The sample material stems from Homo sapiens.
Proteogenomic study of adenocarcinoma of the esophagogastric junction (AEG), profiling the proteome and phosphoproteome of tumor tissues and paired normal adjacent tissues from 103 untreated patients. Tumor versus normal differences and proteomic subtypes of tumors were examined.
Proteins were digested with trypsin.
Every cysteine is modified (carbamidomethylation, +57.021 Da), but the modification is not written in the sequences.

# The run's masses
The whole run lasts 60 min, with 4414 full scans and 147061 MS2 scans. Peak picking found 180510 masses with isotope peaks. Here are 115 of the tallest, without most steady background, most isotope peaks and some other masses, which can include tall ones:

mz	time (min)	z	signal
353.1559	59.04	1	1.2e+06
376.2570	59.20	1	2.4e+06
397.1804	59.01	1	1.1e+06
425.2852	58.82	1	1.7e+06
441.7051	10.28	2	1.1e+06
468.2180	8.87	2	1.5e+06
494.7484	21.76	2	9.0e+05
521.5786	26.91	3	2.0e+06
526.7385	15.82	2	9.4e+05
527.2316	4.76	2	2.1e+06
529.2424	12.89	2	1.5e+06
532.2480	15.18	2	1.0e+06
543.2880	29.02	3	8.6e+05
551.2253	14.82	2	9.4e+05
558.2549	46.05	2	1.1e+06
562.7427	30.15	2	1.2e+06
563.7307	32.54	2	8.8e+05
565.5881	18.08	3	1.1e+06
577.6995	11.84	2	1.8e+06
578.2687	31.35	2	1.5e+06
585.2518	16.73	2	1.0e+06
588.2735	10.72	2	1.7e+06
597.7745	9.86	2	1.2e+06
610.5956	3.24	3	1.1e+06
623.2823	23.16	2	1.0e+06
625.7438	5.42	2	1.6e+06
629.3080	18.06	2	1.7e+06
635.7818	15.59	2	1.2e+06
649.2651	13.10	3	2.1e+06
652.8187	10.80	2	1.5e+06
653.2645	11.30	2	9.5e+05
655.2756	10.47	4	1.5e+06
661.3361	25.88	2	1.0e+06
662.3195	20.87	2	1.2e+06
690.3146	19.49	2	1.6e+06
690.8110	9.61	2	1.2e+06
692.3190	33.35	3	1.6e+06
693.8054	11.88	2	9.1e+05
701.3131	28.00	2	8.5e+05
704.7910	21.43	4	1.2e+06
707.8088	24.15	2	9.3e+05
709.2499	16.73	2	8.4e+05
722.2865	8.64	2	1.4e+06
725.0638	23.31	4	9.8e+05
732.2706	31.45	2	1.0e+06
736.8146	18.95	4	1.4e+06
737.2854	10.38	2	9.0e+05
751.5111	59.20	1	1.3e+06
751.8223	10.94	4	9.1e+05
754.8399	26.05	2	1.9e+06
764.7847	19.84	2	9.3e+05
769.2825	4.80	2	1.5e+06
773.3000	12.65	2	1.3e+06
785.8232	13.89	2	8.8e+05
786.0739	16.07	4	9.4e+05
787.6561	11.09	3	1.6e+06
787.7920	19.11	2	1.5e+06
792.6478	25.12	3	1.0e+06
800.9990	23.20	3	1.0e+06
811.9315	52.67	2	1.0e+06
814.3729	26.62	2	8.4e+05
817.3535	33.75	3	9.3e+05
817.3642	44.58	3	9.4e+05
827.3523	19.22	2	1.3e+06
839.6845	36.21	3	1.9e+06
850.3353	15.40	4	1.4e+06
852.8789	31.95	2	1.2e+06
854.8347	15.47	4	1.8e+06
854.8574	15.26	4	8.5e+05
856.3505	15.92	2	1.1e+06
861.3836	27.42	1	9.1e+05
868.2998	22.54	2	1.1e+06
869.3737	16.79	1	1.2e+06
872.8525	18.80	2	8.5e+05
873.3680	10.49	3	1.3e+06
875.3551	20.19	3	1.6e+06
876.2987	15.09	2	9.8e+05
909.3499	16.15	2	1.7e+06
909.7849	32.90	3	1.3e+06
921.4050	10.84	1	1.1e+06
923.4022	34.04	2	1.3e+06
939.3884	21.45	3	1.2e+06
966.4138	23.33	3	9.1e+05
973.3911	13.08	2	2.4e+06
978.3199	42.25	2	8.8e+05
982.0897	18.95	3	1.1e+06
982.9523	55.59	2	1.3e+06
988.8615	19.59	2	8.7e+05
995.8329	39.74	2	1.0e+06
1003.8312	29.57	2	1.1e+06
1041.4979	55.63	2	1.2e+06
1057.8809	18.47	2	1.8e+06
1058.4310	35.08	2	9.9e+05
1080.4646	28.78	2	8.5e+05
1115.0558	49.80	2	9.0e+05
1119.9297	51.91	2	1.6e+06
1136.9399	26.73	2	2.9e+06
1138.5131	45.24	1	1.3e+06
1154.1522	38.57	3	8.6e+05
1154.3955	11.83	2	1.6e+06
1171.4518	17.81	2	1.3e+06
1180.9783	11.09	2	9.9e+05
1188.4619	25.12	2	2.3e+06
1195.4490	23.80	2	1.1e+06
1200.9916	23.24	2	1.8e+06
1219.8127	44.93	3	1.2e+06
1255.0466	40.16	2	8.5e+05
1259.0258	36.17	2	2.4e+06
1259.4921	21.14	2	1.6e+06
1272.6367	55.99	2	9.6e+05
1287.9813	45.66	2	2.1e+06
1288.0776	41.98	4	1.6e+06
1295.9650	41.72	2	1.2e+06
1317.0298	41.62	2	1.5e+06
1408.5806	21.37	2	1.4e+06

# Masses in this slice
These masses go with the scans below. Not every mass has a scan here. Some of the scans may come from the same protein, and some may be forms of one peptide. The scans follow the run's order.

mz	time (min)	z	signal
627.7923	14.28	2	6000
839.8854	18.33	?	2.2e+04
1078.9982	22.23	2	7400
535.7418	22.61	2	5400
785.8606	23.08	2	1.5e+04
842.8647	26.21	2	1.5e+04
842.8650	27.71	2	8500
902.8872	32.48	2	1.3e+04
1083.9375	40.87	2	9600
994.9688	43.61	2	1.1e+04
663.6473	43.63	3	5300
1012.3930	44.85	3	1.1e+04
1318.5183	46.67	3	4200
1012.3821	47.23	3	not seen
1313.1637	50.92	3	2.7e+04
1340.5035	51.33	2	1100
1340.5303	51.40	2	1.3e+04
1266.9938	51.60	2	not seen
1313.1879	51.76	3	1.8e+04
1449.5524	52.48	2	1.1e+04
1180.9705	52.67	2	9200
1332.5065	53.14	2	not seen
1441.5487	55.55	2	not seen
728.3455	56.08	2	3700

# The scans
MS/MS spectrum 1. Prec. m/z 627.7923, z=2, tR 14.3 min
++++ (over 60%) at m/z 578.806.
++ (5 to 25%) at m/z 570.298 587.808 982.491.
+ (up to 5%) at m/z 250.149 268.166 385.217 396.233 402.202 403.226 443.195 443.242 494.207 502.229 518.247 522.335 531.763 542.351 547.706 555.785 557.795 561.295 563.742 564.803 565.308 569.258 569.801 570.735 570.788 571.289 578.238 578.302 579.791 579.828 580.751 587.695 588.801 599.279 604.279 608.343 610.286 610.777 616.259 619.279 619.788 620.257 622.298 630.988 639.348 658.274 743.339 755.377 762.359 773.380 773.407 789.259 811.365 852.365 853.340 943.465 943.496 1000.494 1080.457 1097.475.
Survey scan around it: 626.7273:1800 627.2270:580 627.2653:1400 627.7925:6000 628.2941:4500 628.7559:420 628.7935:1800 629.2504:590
Proposed peptide: GRLS[+79.9663]KDDIDR, probability 99%
From: Heat shock-related 70 kDa protein 2 (HSPA2, P54652)
Fragment matches: y3-H2O 385.217 | b4-H3PO4 396.233 | y3 403.226 | b4 494.207 | y4 518.247 | parent-H3PO4²⁺ 578.806 | y9²⁺ 599.279 | b5-H2O 604.279 | y5-NH3 616.259 | parent-NH3²⁺ 619.279 | b5 622.298 | b6-H3PO4 639.348 | b7 852.365 | y8-H3PO4 943.496 | b9-H3PO4 982.491 | b9 1080.457

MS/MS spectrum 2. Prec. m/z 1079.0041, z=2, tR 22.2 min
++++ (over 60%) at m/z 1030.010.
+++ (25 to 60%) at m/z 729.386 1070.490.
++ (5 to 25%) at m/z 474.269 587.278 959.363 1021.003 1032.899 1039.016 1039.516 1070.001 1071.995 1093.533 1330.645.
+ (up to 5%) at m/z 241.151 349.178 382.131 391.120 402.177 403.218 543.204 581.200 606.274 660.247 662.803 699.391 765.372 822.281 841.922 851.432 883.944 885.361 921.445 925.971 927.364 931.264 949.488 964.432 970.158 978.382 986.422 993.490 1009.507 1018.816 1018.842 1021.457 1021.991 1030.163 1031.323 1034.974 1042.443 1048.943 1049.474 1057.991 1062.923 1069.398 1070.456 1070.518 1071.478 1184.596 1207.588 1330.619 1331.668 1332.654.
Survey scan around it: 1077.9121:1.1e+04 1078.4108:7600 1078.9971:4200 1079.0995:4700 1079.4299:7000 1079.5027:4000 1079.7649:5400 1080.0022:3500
Proposed peptide: TEEARPSPAPGPGT[+79.9663]PTGTPTR, probability 55%; else TEEARPS[+79.9663]PAPGPGTPTGTPTR, probability 5%
The site of the modification is ambiguous.
From: TBC1 domain family member 10B (TBC1D10B, Q4KMP7), if the peptide is right
Fragment matches for the leading candidate: y4 474.269 | b5 587.278 | y7 729.386 | b9-H2O 921.445 | parent-H3PO4²⁺ 1030.010 | parent-H2O²⁺ 1070.001 | parent-NH3²⁺ 1070.490 | b11 1093.533 | b14-H3PO4 1330.645

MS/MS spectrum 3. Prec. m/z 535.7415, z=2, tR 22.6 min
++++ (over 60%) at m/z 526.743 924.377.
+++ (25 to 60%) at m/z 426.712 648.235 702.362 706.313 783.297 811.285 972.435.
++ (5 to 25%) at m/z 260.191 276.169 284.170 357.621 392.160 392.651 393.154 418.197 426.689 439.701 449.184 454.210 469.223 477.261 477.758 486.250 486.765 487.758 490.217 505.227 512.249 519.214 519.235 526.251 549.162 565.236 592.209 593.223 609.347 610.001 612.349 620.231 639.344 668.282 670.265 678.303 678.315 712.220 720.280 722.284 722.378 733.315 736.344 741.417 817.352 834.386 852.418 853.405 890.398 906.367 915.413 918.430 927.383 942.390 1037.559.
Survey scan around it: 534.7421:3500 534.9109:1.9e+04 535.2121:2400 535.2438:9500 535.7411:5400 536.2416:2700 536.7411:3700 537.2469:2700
Proposed peptide: no reliable match

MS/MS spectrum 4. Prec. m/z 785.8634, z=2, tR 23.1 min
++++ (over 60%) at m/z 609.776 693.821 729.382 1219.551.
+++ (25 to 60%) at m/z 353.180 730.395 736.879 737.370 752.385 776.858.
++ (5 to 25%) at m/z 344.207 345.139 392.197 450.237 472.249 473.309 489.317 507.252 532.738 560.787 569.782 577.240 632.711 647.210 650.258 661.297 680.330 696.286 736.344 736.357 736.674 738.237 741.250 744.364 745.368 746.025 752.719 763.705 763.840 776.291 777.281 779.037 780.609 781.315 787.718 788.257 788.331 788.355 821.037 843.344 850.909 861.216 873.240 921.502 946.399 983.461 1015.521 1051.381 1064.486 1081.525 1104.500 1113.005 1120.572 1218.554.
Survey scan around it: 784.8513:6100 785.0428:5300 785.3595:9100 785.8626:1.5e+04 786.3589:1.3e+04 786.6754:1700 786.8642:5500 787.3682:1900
Proposed peptide: PSPAPGPGT[+79.9663]PTGTPTR, probability 70%
From: TBC1 domain family member 10B (TBC1D10B, Q4KMP7), if the peptide is right
Fragment matches: b4 353.180 | b5 450.237 | b6 507.252 | y10²⁺ 532.738 | y12-H3PO4²⁺ 560.787 | y12²⁺ 609.776 | y14²⁺ 693.821 | y7 729.382 | parent-H3PO4²⁺ 736.879 | b9-H3PO4 744.364 | parent-H2O²⁺ 776.858 | y10 1064.486 | y12-H3PO4 1120.572 | y12 1218.554

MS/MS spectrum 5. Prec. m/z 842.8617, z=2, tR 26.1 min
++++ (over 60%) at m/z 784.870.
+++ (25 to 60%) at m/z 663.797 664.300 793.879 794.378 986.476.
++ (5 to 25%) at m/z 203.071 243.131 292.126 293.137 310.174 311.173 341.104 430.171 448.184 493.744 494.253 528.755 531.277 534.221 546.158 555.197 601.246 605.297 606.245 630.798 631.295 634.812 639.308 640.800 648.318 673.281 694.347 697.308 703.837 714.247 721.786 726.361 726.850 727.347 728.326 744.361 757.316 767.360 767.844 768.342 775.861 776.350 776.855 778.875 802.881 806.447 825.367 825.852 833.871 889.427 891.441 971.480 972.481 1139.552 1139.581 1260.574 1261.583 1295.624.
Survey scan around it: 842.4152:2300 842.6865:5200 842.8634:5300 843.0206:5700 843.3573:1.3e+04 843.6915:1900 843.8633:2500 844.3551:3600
Proposed peptide: YQSS[+79.9663]PAKPDSSFYK, probability 75%; else YQS[+79.9663]SPAKPDSSFYK, probability 10%
The site of the modification is ambiguous.
From: Band 3 anion transport protein (SLC4A1, P02730)
Fragment matches for the leading candidate: b2 292.126 | y2 310.174 | b4-H3PO4 448.184 | PDSSF internal 534.221 | b4 546.158 | b11-NH3²⁺ 606.245 | y12-H3PO4²⁺ 648.318 | y12²⁺ 697.308 | b6 714.247 | y6-H2O 728.326 | b7-H3PO4 744.361 | parent-H3PO4²⁺ 793.879 | parent-H3PO4²⁺ 13C 794.378 | y7-H2O 825.367 | parent-H2O²⁺ 833.871 | y8 971.480 | y10 1139.581 | y12-H3PO4 1295.624

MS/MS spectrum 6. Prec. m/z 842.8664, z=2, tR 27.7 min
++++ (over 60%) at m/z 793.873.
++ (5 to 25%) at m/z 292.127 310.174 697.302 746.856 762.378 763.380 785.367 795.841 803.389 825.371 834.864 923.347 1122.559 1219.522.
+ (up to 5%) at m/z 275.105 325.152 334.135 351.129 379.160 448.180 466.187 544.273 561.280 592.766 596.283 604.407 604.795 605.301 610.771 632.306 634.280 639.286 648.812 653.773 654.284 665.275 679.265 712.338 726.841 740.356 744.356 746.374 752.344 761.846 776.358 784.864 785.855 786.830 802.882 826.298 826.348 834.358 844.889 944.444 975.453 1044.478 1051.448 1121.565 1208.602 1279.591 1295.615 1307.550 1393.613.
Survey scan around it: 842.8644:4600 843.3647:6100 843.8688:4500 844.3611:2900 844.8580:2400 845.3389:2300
Proposed peptide: YQSSPAKPDS[+79.9663]SFYK, probability 90%; else YQSSPAKPDSS[+79.9663]FYK, probability 5%
The site of the modification is ambiguous.
From: Band 3 anion transport protein (SLC4A1, P02730)
Fragment matches for the leading candidate: b2-NH3 275.105 | b2 292.127 | y2 310.174 | b3 379.160 | b4-H2O 448.180 | b4 466.187 | y4 544.273 | y10-H3PO4²⁺ 561.280 | y11-H3PO4²⁺ 604.795 | y11-H3PO4²⁺ 13C 605.301 | b6 634.280 | b12-H3PO4²⁺ 639.286 | b12-H2O²⁺ 679.265 | y12²⁺ 697.302 | y13-H3PO4²⁺ 712.338 | b7-H2O 744.356 | b7 762.378 | parent-H3PO4²⁺ 793.873 | y7-H3PO4 825.371 | y6 826.298 | parent-NH3²⁺ 834.358 | y7 923.347 | y8 1051.448 | y10-H3PO4 1121.565 | y10-H3PO4 13C 1122.559 | y11-H3PO4 1208.602 | y10 1219.522 | y12-H3PO4 1295.615 | y12 1393.613

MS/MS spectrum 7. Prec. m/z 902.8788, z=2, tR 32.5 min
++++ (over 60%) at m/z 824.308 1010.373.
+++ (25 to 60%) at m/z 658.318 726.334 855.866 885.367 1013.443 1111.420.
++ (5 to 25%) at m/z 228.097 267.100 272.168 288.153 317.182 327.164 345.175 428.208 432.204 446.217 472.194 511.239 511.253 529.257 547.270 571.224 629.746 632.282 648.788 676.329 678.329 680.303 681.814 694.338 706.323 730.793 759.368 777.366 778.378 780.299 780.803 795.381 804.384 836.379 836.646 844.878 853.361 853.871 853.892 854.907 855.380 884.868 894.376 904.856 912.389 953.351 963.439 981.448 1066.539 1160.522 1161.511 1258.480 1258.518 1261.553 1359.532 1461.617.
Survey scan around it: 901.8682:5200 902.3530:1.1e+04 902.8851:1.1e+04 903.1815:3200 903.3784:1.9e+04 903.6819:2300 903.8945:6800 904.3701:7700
Proposed peptide: ASSVTTFTGEPNT[+79.9663]CPR, probability 99%
From: Cysteine-rich protein 2 (CRIP2, P52943)
Fragment matches: b3-H2O 228.097 | y2 272.168 | SVT internal 288.153 | a4 317.182 | b4-H2O 327.164 | b4 345.175 | b5-H2O 428.208 | y3 432.204 | b6-H2O 529.257 | b6 547.270 | y10²⁺ 629.746 | b7-H2O 676.329 | b7 694.338 | y6-H3PO4 726.334 | y12²⁺ 730.793 | b8-H2O 777.366 | b8 795.381 | y6 824.308 | parent-H3PO4²⁺ 853.892 | y7-H3PO4 855.380 | y8-H3PO4 912.389 | y7 953.351 | b10-H2O 963.439 | b10 981.448 | y8 1010.373 | y9-H3PO4 1013.443 | y9 1111.420 | y10 1258.480 | y11-H3PO4 1261.553 | y11 1359.532

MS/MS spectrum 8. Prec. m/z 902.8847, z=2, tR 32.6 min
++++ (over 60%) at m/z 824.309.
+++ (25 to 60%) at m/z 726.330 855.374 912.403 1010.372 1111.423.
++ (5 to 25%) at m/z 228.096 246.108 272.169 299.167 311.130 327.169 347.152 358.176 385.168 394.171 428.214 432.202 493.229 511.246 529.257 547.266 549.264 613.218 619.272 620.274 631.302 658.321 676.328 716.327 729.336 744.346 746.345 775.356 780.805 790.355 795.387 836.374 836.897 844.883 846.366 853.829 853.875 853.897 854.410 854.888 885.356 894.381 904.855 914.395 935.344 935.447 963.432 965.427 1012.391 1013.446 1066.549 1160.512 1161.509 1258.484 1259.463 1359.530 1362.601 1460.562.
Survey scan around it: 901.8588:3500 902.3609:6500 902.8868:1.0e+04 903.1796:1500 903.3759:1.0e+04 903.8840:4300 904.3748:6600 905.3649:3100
The same precursor as scan 7 and at about the same time. The peaks in common include that scan's b8, y2, y3, y6, y8, y9, y10 and y11.
Proposed peptide: ASSVTTFTGEPNT[+79.9663]CPR, probability 99%
From: Cysteine-rich protein 2 (CRIP2, P52943)
Fragment matches: b3-H2O 228.096 | b3 246.108 | y2 272.169 | b4-H2O 327.169 | TGEP internal 385.168 | b5-H2O 428.214 | y3 432.202 | b6-H2O 529.257 | b6 547.266 | y4 613.218 | b7-H2O 676.328 | y6-H3PO4 726.330 | b8 795.387 | y6 824.309 | parent-H3PO4²⁺ 853.897 | y7-H3PO4 855.374 | parent-NH3²⁺ 894.381 | y8-H3PO4 912.403 | y7-H2O 935.344 | b10-H2O 963.432 | y8 1010.372 | y9-H3PO4 1013.446 | y9 1111.423 | y10-H3PO4 1160.512 | y10-H3PO4 13C 1161.509 | y10 1258.484 | y11 1359.530 | y12-H3PO4 1362.601 | y12 1460.562

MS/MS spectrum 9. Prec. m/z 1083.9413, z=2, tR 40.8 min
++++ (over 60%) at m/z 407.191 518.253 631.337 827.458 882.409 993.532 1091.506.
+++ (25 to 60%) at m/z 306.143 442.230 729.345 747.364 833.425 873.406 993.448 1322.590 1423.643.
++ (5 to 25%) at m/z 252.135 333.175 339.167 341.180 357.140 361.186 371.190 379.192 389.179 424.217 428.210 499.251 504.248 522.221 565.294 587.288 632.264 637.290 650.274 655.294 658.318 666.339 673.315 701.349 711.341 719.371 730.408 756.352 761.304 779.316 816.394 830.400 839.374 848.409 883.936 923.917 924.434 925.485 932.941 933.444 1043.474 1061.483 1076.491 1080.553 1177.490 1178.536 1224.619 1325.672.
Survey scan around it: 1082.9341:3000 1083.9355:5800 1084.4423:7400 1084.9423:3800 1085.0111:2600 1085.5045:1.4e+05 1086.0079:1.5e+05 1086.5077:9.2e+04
Proposed peptide: SASEFQELDS[+79.9663]PDDTM[+15.9949]GTIK, probability 90%
From: Mitogen-activated protein kinase kinase kinase kinase 2 (MAP4K2, Q12851)
Fragment matches: b4-H2O 357.140 | b5 522.221 | y5 565.294 | b6-H2O 632.264 | b6 650.274 | y6 666.339 | b7-H2O 761.304 | b7 779.316 | y9 993.448 | y11-H3PO4 1177.490

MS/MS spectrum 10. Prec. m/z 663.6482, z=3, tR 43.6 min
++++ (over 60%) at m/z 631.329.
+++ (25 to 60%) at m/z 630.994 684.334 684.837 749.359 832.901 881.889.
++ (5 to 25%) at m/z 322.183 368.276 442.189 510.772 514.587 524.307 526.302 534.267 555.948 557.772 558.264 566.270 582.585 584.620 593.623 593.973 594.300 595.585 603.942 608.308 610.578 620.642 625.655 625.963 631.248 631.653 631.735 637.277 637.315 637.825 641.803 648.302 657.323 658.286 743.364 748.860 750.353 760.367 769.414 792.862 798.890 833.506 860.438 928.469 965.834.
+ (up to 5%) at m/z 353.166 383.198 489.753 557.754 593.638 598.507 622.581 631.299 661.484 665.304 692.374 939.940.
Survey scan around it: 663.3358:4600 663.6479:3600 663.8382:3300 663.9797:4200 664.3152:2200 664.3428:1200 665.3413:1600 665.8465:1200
Proposed peptide: LIS[+79.9663]VEPRPEQPEPDFR, probability 90%
From: Unconventional myosin-Ig (MYO1G, B0I1T2)
Fragment matches: y2 322.183 | b5-H3PO4 524.307 | y4 534.267 | y9²⁺ 557.754 | PRPEQ internal 608.308 | parent-H3PO4³⁺ 630.994 | parent-H3PO4³⁺ 13C 631.329 | y11²⁺ 684.334 | y11²⁺ 13C 684.837 | y12²⁺ 748.860 | y12²⁺ 13C 749.359 | y6 760.367 | y14-H3PO4²⁺ 832.901 | y14²⁺ 881.889

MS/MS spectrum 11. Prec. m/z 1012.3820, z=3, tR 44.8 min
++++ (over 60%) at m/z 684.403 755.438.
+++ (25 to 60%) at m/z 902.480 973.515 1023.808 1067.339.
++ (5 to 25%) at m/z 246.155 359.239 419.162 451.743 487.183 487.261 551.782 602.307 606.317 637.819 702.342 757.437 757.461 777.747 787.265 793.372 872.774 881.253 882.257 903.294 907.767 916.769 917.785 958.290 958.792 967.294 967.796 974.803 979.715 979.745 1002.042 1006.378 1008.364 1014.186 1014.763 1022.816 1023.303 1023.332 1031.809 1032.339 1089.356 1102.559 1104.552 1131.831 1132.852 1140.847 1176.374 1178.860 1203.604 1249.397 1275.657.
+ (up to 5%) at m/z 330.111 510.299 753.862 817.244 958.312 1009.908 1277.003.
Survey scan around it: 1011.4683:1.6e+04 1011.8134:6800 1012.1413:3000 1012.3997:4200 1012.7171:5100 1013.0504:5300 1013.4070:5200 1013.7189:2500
Proposed peptide: HSMMGDDEDACS[+79.9663]DTEATEAM[+15.9949]APDILAR, probability 60%; else HSMMGDDEDACSDT[+79.9663]EATEAM[+15.9949]APDILAR, probability 40%
The site of the modification is ambiguous.
From: Protein phosphatase inhibitor 2 (PPP1R2, P41236)
Fragment matches for the leading candidate: y2 246.155 | y3 359.239 | EAM[+15.9949]A internal 419.162 | y8²⁺ 451.743 | b4 487.183 | y9²⁺ 487.261 | y10²⁺ 551.782 | y11²⁺ 602.307 | y12²⁺ 637.819 | y6 684.403 | y13²⁺ 702.342 | y7 755.438 | b15²⁺ 881.253 | y8 902.480 | b8 903.294 | b16-H2O²⁺ 907.767 | b16²⁺ 916.769 | b17-H2O²⁺ 958.290 | b17-H2O²⁺ 13C 958.792 | b17²⁺ 967.294 | b17²⁺ 13C 967.796 | y9 973.515 | parent-H3PO4³⁺ 979.715 | parent-H2O³⁺ 1006.378 | b18-H2O²⁺ 1022.816 | b18²⁺ 1031.809 | b19²⁺ 1067.339 | b10 1089.356 | y10 1102.559 | b20-H2O²⁺ 1131.831 | b20²⁺ 1140.847 | b21²⁺ 1176.374 | y11 1203.604 | b11 1249.397

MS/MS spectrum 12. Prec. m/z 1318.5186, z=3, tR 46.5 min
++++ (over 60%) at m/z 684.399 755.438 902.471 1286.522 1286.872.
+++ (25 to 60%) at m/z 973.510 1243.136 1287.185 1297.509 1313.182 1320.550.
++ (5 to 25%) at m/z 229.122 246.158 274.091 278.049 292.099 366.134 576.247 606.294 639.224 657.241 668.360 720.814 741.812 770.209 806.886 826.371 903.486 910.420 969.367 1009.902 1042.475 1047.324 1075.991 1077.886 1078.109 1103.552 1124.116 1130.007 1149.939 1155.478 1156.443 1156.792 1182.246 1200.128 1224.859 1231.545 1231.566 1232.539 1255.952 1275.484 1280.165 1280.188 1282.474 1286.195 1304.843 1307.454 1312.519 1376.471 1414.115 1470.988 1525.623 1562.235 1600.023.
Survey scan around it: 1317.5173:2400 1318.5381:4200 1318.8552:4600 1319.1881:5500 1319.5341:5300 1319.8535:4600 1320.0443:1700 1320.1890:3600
Proposed peptide: IDEPST[+79.9663]PYHSM[+15.9949]MGDDEDACSDTEATEAM[+15.9949]APDILAR, probability 20%; else IDEPS[+79.9663]TPYHSM[+15.9949]MGDDEDACSDTEATEAM[+15.9949]APDILAR, probability 20%; else IDEPSTPYHS[+79.9663]M[+15.9949]MGDDEDACSDTEATEAM[+15.9949]APDILAR, probability 5%; else IDEPSTPYHS[+79.9663]MM[+15.9949]GDDEDACSDTEATEAM[+15.9949]APDILAR, probability 5%
The site of the modification is ambiguous.
From: Protein phosphatase inhibitor 2 (PPP1R2, P41236), if the peptide is right
Fragment matches for the leading candidate: b2 229.122 | y2 246.158 | y6 684.399 | y7 755.438 | y8 902.471 | y9 973.510 | parent-H2O³⁺ 1312.519

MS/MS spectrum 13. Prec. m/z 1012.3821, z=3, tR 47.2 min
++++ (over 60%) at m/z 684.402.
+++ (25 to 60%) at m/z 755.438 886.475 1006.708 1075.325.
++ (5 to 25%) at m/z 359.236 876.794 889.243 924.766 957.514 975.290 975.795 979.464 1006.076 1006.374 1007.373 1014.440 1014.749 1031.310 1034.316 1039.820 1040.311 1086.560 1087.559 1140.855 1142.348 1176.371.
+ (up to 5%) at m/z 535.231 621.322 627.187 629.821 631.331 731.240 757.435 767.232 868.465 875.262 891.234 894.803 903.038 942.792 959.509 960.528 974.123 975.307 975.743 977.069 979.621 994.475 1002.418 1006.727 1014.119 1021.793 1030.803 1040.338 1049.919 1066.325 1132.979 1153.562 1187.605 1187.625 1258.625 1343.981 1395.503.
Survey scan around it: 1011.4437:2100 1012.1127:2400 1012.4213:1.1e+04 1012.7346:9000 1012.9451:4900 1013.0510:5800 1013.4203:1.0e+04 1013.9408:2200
Proposed peptide: HSMM[+15.9949]GDDEDACS[+79.9663]DTEATEAMAPDILAR, probability 40%; else HSM[+15.9949]MGDDEDACS[+79.9663]DTEATEAMAPDILAR, probability 35%; else HSM[+15.9949]MGDDEDACSDT[+79.9663]EATEAMAPDILAR, probability 15%
The site of the modification is ambiguous.
From: Protein phosphatase inhibitor 2 (PPP1R2, P41236)
Fragment matches for the leading candidate: y3 359.236 | y12-NH3²⁺ 621.322 | y12²⁺ 629.821 | y6 684.402 | y7 755.438 | y8-H2O 868.465 | y8 886.475 | b15²⁺ 889.243 | b16²⁺ 924.766 | y9 957.514 | b17²⁺ 975.290 | b17²⁺ 13C 975.795 | parent-H2O³⁺ 1006.374 | parent-NH3³⁺ 1006.708 | b18-H2O²⁺ 1030.803 | b18-H2O²⁺ 13C 1031.310 | b9 1034.316 | b18²⁺ 1039.820 | y19-H2O²⁺ 1049.919 | b19-H2O²⁺ 1066.325 | b19²⁺ 1075.325 | y10 1086.560 | y10 13C 1087.559 | b20²⁺ 1140.855 | b21²⁺ 1176.371 | y11 1187.605 | y12 1258.625 | b25²⁺ 1395.503

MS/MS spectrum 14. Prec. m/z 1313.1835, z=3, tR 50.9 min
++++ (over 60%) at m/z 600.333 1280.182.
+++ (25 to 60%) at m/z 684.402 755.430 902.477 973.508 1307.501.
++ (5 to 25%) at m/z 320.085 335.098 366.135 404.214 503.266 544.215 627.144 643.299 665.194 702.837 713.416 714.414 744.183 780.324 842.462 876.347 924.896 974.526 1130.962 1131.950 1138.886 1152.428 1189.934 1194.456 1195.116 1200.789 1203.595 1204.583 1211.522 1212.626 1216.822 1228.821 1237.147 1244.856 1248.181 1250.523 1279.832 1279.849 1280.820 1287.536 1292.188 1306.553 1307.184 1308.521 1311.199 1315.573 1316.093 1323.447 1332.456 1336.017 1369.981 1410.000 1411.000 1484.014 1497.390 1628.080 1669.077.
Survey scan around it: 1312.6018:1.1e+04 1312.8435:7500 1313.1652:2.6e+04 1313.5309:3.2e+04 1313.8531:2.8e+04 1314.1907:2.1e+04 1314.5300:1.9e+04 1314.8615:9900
Proposed peptide: IDEPSTPYHS[+79.9663]MMGDDEDACSDTEATEAM[+15.9949]APDILAR, probability 20%; else IDEPSTPYHSMMGDDEDACS[+79.9663]DTEATEAM[+15.9949]APDILAR, probability 15%; else IDEPSTPYHSMMGDDEDACSDT[+79.9663]EATEAM[+15.9949]APDILAR, probability 10%; else IDEPST[+79.9663]PYHSMMGDDEDACSDTEATEAM[+15.9949]APDILAR, probability 5%
The site of the modification is ambiguous.
From: Protein phosphatase inhibitor 2 (PPP1R2, P41236), if the peptide is right
Fragment matches for the leading candidate: b6 643.299 | y6 684.402 | y7 755.430 | y8 902.477 | y17-H2O²⁺ 924.896 | y9 973.508 | y11 1203.595 | y33³⁺ 1237.147 | parent-H2O³⁺ 1307.184 | parent-NH3³⁺ 1307.501 | b23-H2O²⁺ 1323.447 | b23²⁺ 1332.456

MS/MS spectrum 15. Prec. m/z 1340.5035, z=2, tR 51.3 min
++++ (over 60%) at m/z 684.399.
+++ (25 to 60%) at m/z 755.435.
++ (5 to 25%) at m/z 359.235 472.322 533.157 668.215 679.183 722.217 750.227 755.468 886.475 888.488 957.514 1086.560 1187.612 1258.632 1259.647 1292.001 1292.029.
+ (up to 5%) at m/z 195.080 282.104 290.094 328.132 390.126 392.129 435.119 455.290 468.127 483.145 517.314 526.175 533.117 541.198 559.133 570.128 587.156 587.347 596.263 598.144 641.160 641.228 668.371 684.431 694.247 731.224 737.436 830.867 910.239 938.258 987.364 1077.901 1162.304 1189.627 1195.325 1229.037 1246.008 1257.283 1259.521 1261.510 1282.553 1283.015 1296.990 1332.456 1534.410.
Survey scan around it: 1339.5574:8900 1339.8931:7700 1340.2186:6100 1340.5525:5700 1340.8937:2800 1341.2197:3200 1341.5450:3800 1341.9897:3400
Proposed peptide: M[+15.9949]GDDEDACS[+79.9663]DTEATEAMAPDILAR, probability 55%; else M[+15.9949]GDDEDACSDT[+79.9663]EATEAMAPDILAR, probability 40%
The site of the modification is ambiguous.
From: Protein phosphatase inhibitor 2 (PPP1R2, P41236)
Fragment matches for the leading candidate: y3 359.235 | b4 435.119 | y4-NH3 455.290 | y4 472.322 | y5 587.347 | b6 679.183 | y6 684.399 | y7-H2O 737.436 | b7 750.227 | y7 755.435 | y8 886.475 | b8 910.239 | y9 957.514 | y10 1086.560 | y11 1187.612 | b11-H3PO4 1195.325 | y12 1258.632

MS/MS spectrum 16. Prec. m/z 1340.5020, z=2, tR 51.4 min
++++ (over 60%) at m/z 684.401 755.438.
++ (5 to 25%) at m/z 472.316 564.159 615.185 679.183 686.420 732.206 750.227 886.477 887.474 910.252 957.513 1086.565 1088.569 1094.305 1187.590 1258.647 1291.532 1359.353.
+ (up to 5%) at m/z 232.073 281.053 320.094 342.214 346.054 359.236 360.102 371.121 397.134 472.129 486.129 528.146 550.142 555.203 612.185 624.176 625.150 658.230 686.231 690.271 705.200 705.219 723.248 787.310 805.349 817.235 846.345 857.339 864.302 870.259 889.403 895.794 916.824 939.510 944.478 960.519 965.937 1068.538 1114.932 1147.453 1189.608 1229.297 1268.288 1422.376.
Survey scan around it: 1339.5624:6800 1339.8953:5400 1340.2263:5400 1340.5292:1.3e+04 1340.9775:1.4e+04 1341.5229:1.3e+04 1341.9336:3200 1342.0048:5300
Proposed peptide: M[+15.9949]GDDEDACS[+79.9663]DTEATEAMAPDILAR, probability 85%; else M[+15.9949]GDDEDACSDT[+79.9663]EATEAMAPDILAR, probability 15%
The site of the modification is ambiguous.
From: Protein phosphatase inhibitor 2 (PPP1R2, P41236)
Fragment matches for the leading candidate: AC internal 232.073 | b3 320.094 | y3-NH3 342.214 | y3 359.236 | DDE internal 360.102 | b4-CH4SO 371.121 | y4 472.316 | b5 564.159 | b6-CH4SO 615.185 | b6 679.183 | y6 684.401 | b7-H2O 732.206 | b7 750.227 | y7 755.438 | y8 886.477 | b8 910.252 | y9-H2O 939.510 | y9 957.513 | y10-H2O 1068.538 | y10 1086.565 | b10-H3PO4 1094.305 | y20-NH3²⁺ 1114.932 | y11 1187.590 | y12 1258.647 | parent-H3PO4²⁺ 1291.532 | b12 1422.376

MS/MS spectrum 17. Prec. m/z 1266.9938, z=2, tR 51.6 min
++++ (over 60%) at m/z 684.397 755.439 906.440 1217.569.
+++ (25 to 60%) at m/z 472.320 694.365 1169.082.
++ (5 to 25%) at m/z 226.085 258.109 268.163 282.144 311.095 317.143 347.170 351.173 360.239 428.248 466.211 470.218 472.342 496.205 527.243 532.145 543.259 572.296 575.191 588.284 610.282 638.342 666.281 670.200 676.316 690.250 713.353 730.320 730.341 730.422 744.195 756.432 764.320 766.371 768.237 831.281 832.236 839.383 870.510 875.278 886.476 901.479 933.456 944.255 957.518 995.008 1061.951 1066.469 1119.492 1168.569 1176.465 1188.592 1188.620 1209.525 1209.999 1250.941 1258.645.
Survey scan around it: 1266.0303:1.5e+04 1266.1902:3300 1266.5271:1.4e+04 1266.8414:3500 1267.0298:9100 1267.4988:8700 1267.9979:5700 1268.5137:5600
Against scan 16, the neutral mass is about 147.02 Da lighter. Shared peaks include scan 16's y4, y6, y7, y8, y9 and y12.
Proposed peptide: GDDEDACS[+79.9663]DTEATEAMAPDILAR, probability 60%; else GDDEDACSDT[+79.9663]EATEAMAPDILAR, probability 30%
The site of the modification is ambiguous.
From: Protein phosphatase inhibitor 2 (PPP1R2, P41236)
Fragment matches for the leading candidate: y4 472.320 | b5 532.145 | y6 684.397 | y7 755.439 | b8-H3PO4 832.236 | y8 886.476 | y9 957.518 | y12 1258.645

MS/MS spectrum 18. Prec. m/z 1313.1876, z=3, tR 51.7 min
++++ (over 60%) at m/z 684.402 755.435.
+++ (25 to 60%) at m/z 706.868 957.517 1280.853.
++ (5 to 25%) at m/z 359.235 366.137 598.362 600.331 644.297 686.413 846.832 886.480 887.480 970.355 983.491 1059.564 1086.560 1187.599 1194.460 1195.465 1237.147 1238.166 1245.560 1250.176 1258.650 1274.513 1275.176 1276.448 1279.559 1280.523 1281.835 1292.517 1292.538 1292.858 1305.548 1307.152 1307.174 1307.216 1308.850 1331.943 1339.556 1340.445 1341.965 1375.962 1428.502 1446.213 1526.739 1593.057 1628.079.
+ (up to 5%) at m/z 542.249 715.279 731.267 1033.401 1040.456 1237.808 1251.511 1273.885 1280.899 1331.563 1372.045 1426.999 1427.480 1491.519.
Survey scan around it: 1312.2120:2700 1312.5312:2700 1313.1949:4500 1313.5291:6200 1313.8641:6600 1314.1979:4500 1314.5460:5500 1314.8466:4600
Proposed peptide: IDEPSTPYHSM[+15.9949]MGDDEDACS[+79.9663]DTEATEAMAPDILAR, probability 35%; else IDEPSTPYHSM[+15.9949]MGDDEDACSDT[+79.9663]EATEAMAPDILAR, probability 15%; else IDEPSTPYHS[+79.9663]M[+15.9949]MGDDEDACSDTEATEAMAPDILAR, probability 15%; else IDEPST[+79.9663]PYHSM[+15.9949]MGDDEDACSDTEATEAMAPDILAR, probability 10%
The site of the modification is ambiguous.
From: Protein phosphatase inhibitor 2 (PPP1R2, P41236), if the peptide is right
Fragment matches for the leading candidate: y3 359.235 | b5 542.249 | y6 684.402 | y7 755.435 | b15²⁺ 846.832 | y8 886.480 | y8 13C 887.480 | y9 957.517 | b9 1040.456 | y10 1086.560 | y11 1187.599 | y33³⁺ 1237.147 | y12 1258.650 | b11 1274.513 | parent-H3PO4³⁺ 1280.523 | parent-H3PO4³⁺ 13C 1280.853 | parent-H2O³⁺ 1307.174 | b23²⁺ 1340.445 | b24²⁺ 1375.962

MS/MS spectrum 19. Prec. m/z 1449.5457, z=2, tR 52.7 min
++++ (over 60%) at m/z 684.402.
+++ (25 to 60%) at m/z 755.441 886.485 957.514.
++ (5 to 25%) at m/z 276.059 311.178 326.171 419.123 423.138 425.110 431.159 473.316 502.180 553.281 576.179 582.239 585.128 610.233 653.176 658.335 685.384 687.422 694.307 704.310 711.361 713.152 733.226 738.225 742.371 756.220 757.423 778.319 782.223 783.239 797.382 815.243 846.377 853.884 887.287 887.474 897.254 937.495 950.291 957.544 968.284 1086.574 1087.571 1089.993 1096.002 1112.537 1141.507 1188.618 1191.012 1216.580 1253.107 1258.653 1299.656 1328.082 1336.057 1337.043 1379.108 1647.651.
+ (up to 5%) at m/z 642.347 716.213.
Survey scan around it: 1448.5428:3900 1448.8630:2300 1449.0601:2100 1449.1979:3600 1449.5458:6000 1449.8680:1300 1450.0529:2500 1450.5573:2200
Proposed peptide: SMM[+15.9949]GDDEDACS[+79.9663]DTEATEAMAPDILAR, probability 30%; else SM[+15.9949]MGDDEDACS[+79.9663]DTEATEAMAPDILAR, probability 30%; else SM[+15.9949]MGDDEDACSDT[+79.9663]EATEAMAPDILAR, probability 25%
The site of the modification is ambiguous.
From: Protein phosphatase inhibitor 2 (PPP1R2, P41236)
Fragment matches for the leading candidate: PDI internal 326.171 | b4 423.138 | y6 684.402 | y7 755.441 | b7 782.223 | y8 886.485 | b8 897.254 | b9-H2O 950.291 | y9 957.514 | b9 968.284 | y10 1086.574 | y10 13C 1087.571 | y12 1258.653

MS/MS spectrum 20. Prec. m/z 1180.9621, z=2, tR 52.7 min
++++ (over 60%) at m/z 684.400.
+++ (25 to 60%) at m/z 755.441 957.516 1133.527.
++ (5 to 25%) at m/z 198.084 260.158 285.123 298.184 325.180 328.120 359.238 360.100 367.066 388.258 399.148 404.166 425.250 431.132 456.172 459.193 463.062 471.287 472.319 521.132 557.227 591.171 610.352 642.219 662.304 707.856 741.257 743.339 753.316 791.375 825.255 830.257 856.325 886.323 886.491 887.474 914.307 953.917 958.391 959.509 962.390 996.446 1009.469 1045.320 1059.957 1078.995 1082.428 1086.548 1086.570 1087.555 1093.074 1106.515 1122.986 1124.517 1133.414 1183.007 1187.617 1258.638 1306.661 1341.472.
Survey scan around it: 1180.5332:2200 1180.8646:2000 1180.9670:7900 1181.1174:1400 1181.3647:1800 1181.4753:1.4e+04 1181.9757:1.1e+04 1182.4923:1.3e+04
Compared with scan 16, the neutral mass is about 319.08 Da lighter. Recurring here: that scan's y4, y6, y7, y8, y9, y10, y11 and y12. Moved by the same mass: scan 16's b6 to 360.100 (b3 here), b8 to 591.171 (b5 here).
Proposed peptide: DEDACS[+79.9663]DTEATEAMAPDILAR, probability 50%; else DEDACSDT[+79.9663]EATEAMAPDILAR, probability 45%
The site of the modification is ambiguous.
From: Protein phosphatase inhibitor 2 (PPP1R2, P41236)
Fragment matches for the leading candidate: y3 359.238 | b3 360.100 | b4 431.132 | y4 472.319 | b5 591.171 | y6 684.400 | y7 755.441 | y8 886.491 | y9 957.516 | y10 1086.570 | y11 1187.617 | y12 1258.638

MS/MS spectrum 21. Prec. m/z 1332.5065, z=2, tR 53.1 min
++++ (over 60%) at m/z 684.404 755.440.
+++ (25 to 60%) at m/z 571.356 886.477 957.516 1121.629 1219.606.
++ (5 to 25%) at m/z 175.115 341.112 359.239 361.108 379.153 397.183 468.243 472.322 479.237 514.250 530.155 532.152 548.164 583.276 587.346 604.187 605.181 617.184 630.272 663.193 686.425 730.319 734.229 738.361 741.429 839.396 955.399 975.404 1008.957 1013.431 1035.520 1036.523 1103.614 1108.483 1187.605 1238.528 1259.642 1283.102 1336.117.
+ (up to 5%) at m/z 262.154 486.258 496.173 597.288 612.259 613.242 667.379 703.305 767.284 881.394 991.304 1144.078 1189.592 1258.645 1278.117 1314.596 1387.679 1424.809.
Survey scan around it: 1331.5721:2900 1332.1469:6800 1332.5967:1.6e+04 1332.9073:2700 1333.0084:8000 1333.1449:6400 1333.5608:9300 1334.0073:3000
Against scan 16, the neutral mass is about 15.99 Da lighter. The peaks in common include that scan's y3, y4, y6, y7, y8, y9, y11 and y12. Shifted by that mass: scan 16's b5 to 548.164, b6 to 663.193, b7 to 734.229.
Proposed peptide: MGDDEDACS[+79.9663]DTEATEAMAPDILAR, probability 60%; else MGDDEDACSDT[+79.9663]EATEAMAPDILAR, probability 35%
The site of the modification is ambiguous.
From: Protein phosphatase inhibitor 2 (PPP1R2, P41236)
Fragment matches for the leading candidate: y3 359.239 | y4 472.322 | b5-H2O 530.155 | b5 548.164 | y5 587.346 | b6 663.193 | y6-NH3 667.379 | y6 684.404 | b7 734.229 | y7 755.440 | y8 886.477 | y9 957.516 | y11 1187.605 | y12 1258.645 | y12 13C 1259.642 | y13 1387.679

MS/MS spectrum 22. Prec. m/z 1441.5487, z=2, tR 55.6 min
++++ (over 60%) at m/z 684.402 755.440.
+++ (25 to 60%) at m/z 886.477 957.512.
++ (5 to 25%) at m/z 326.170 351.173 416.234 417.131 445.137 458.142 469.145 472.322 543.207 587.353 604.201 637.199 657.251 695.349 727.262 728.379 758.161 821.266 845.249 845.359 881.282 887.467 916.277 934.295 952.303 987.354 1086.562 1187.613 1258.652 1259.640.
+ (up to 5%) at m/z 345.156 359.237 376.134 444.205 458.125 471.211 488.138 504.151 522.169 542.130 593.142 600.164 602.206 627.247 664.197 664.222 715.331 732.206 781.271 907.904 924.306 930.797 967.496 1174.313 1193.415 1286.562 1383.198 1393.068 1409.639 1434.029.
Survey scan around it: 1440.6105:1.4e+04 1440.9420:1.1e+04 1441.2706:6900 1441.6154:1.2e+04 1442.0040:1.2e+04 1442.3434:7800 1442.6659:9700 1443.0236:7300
Compared with scan 16, this peptide measures about 202.09 Da heavier. The peaks in common include scan 16's y4, y6, y7, y8, y9, y10, y11 and y12. Shifted by that mass: that scan's b6 to 881.282 (b8 here), b7 to 952.303 (b9 here).
Proposed peptide: SMMGDDEDACS[+79.9663]DTEATEAMAPDILAR, probability 60%; else SMMGDDEDACSDT[+79.9663]EATEAMAPDILAR, probability 40%
The site of the modification is ambiguous.
From: Protein phosphatase inhibitor 2 (PPP1R2, P41236)
Fragment matches for the leading candidate: PDI internal 326.170 | y3 359.237 | y4 472.322 | b5-H2O 504.151 | b5 522.169 | y5 587.353 | b6 637.199 | y6 684.402 | y7 755.440 | b8 881.282 | y8 886.477 | a9 924.306 | b9-H2O 934.295 | b9 952.303 | y9 957.512 | y10 1086.562 | y11 1187.613 | y12 1258.652

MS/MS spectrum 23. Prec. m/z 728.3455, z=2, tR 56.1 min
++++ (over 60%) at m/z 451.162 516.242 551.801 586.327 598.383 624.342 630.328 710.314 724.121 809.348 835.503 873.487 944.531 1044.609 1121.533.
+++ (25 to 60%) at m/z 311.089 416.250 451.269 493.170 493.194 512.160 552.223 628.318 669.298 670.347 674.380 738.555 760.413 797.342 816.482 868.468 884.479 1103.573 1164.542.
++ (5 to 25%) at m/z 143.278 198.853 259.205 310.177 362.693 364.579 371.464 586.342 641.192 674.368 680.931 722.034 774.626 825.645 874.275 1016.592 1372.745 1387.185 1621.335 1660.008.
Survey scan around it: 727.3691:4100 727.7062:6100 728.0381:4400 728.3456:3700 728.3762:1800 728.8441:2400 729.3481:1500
Proposed peptide: NS[+79.9663]MVALVENLASK, probability 90%
From: Unconventional myosin-Ig (MYO1G, B0I1T2)
Fragment matches: b4 512.160 | y7 760.413 | y8 873.487 | y9 944.531

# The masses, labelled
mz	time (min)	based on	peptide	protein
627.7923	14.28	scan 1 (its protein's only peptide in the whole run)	GRLS[+79.9663]KDDIDR	HSPA2 (rests on one peptide)
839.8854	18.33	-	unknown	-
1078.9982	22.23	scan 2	TEEARPSPAPGPGT[+79.9663]PTGTPTR (uncertain)	TBC1D10B, if the peptide is right
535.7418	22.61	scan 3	unknown	-
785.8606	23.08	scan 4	PSPAPGPGT[+79.9663]PTGTPTR (uncertain)	TBC1D10B, if the peptide is right
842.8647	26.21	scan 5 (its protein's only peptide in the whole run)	YQSS[+79.9663]PAKPDSSFYK (site uncertain)	SLC4A1 (rests on one peptide)
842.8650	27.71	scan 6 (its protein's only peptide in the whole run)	YQSSPAKPDS[+79.9663]SFYK (site uncertain)	SLC4A1 (rests on one peptide)
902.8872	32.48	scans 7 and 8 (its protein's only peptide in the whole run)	ASSVTTFTGEPNT[+79.9663]CPR	CRIP2 (rests on one peptide)
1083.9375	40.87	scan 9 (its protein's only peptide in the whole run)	SASEFQELDS[+79.9663]PDDTM[+15.9949]GTIK	MAP4K2 (rests on one peptide)
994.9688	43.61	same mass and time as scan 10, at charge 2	LIS[+79.9663]VEPRPEQPEPDFR	MYO1G
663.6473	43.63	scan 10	LIS[+79.9663]VEPRPEQPEPDFR	MYO1G
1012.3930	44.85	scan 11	HSMMGDDEDACS[+79.9663]DTEATEAM[+15.9949]APDILAR (site uncertain)	PPP1R2
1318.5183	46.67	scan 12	IDEPST[+79.9663]PYHSM[+15.9949]MGDDEDACSDTEATEAM[+15.9949]APDILAR (only a guess)	PPP1R2, if the peptide is right
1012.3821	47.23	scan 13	HSMM[+15.9949]GDDEDACS[+79.9663]DTEATEAMAPDILAR (site uncertain)	PPP1R2
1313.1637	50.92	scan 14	IDEPSTPYHS[+79.9663]MMGDDEDACSDTEATEAM[+15.9949]APDILAR (only a guess)	PPP1R2, if the peptide is right
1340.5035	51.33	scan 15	M[+15.9949]GDDEDACS[+79.9663]DTEATEAMAPDILAR (site uncertain)	PPP1R2
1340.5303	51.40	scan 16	M[+15.9949]GDDEDACS[+79.9663]DTEATEAMAPDILAR (site uncertain)	PPP1R2
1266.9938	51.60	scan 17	GDDEDACS[+79.9663]DTEATEAMAPDILAR (site uncertain)	PPP1R2
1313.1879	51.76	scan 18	IDEPSTPYHSM[+15.9949]MGDDEDACS[+79.9663]DTEATEAMAPDILAR (only a guess)	PPP1R2, if the peptide is right
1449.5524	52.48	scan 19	SMM[+15.9949]GDDEDACS[+79.9663]DTEATEAMAPDILAR (site uncertain)	PPP1R2
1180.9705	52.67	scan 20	DEDACS[+79.9663]DTEATEAMAPDILAR (site uncertain)	PPP1R2
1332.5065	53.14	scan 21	MGDDEDACS[+79.9663]DTEATEAMAPDILAR (site uncertain)	PPP1R2
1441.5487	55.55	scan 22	SMMGDDEDACS[+79.9663]DTEATEAMAPDILAR (site uncertain)	PPP1R2
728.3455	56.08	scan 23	NS[+79.9663]MVALVENLASK	MYO1G

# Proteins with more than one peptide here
- Scans 10 and 23: 2 peptides of Unconventional myosin-Ig (MYO1G, B0I1T2). These scans cover residues 582-594 and 990-1005 of its 1018 residues.
- Scans 11, 13, 15, 16, 17, 19, 20, 21 and 22: 5 peptides of Protein phosphatase inhibitor 2 (PPP1R2, P41236). These scans cover residues 76-102 of its 205 residues. Scans 12, 14 and 18 may belong here too.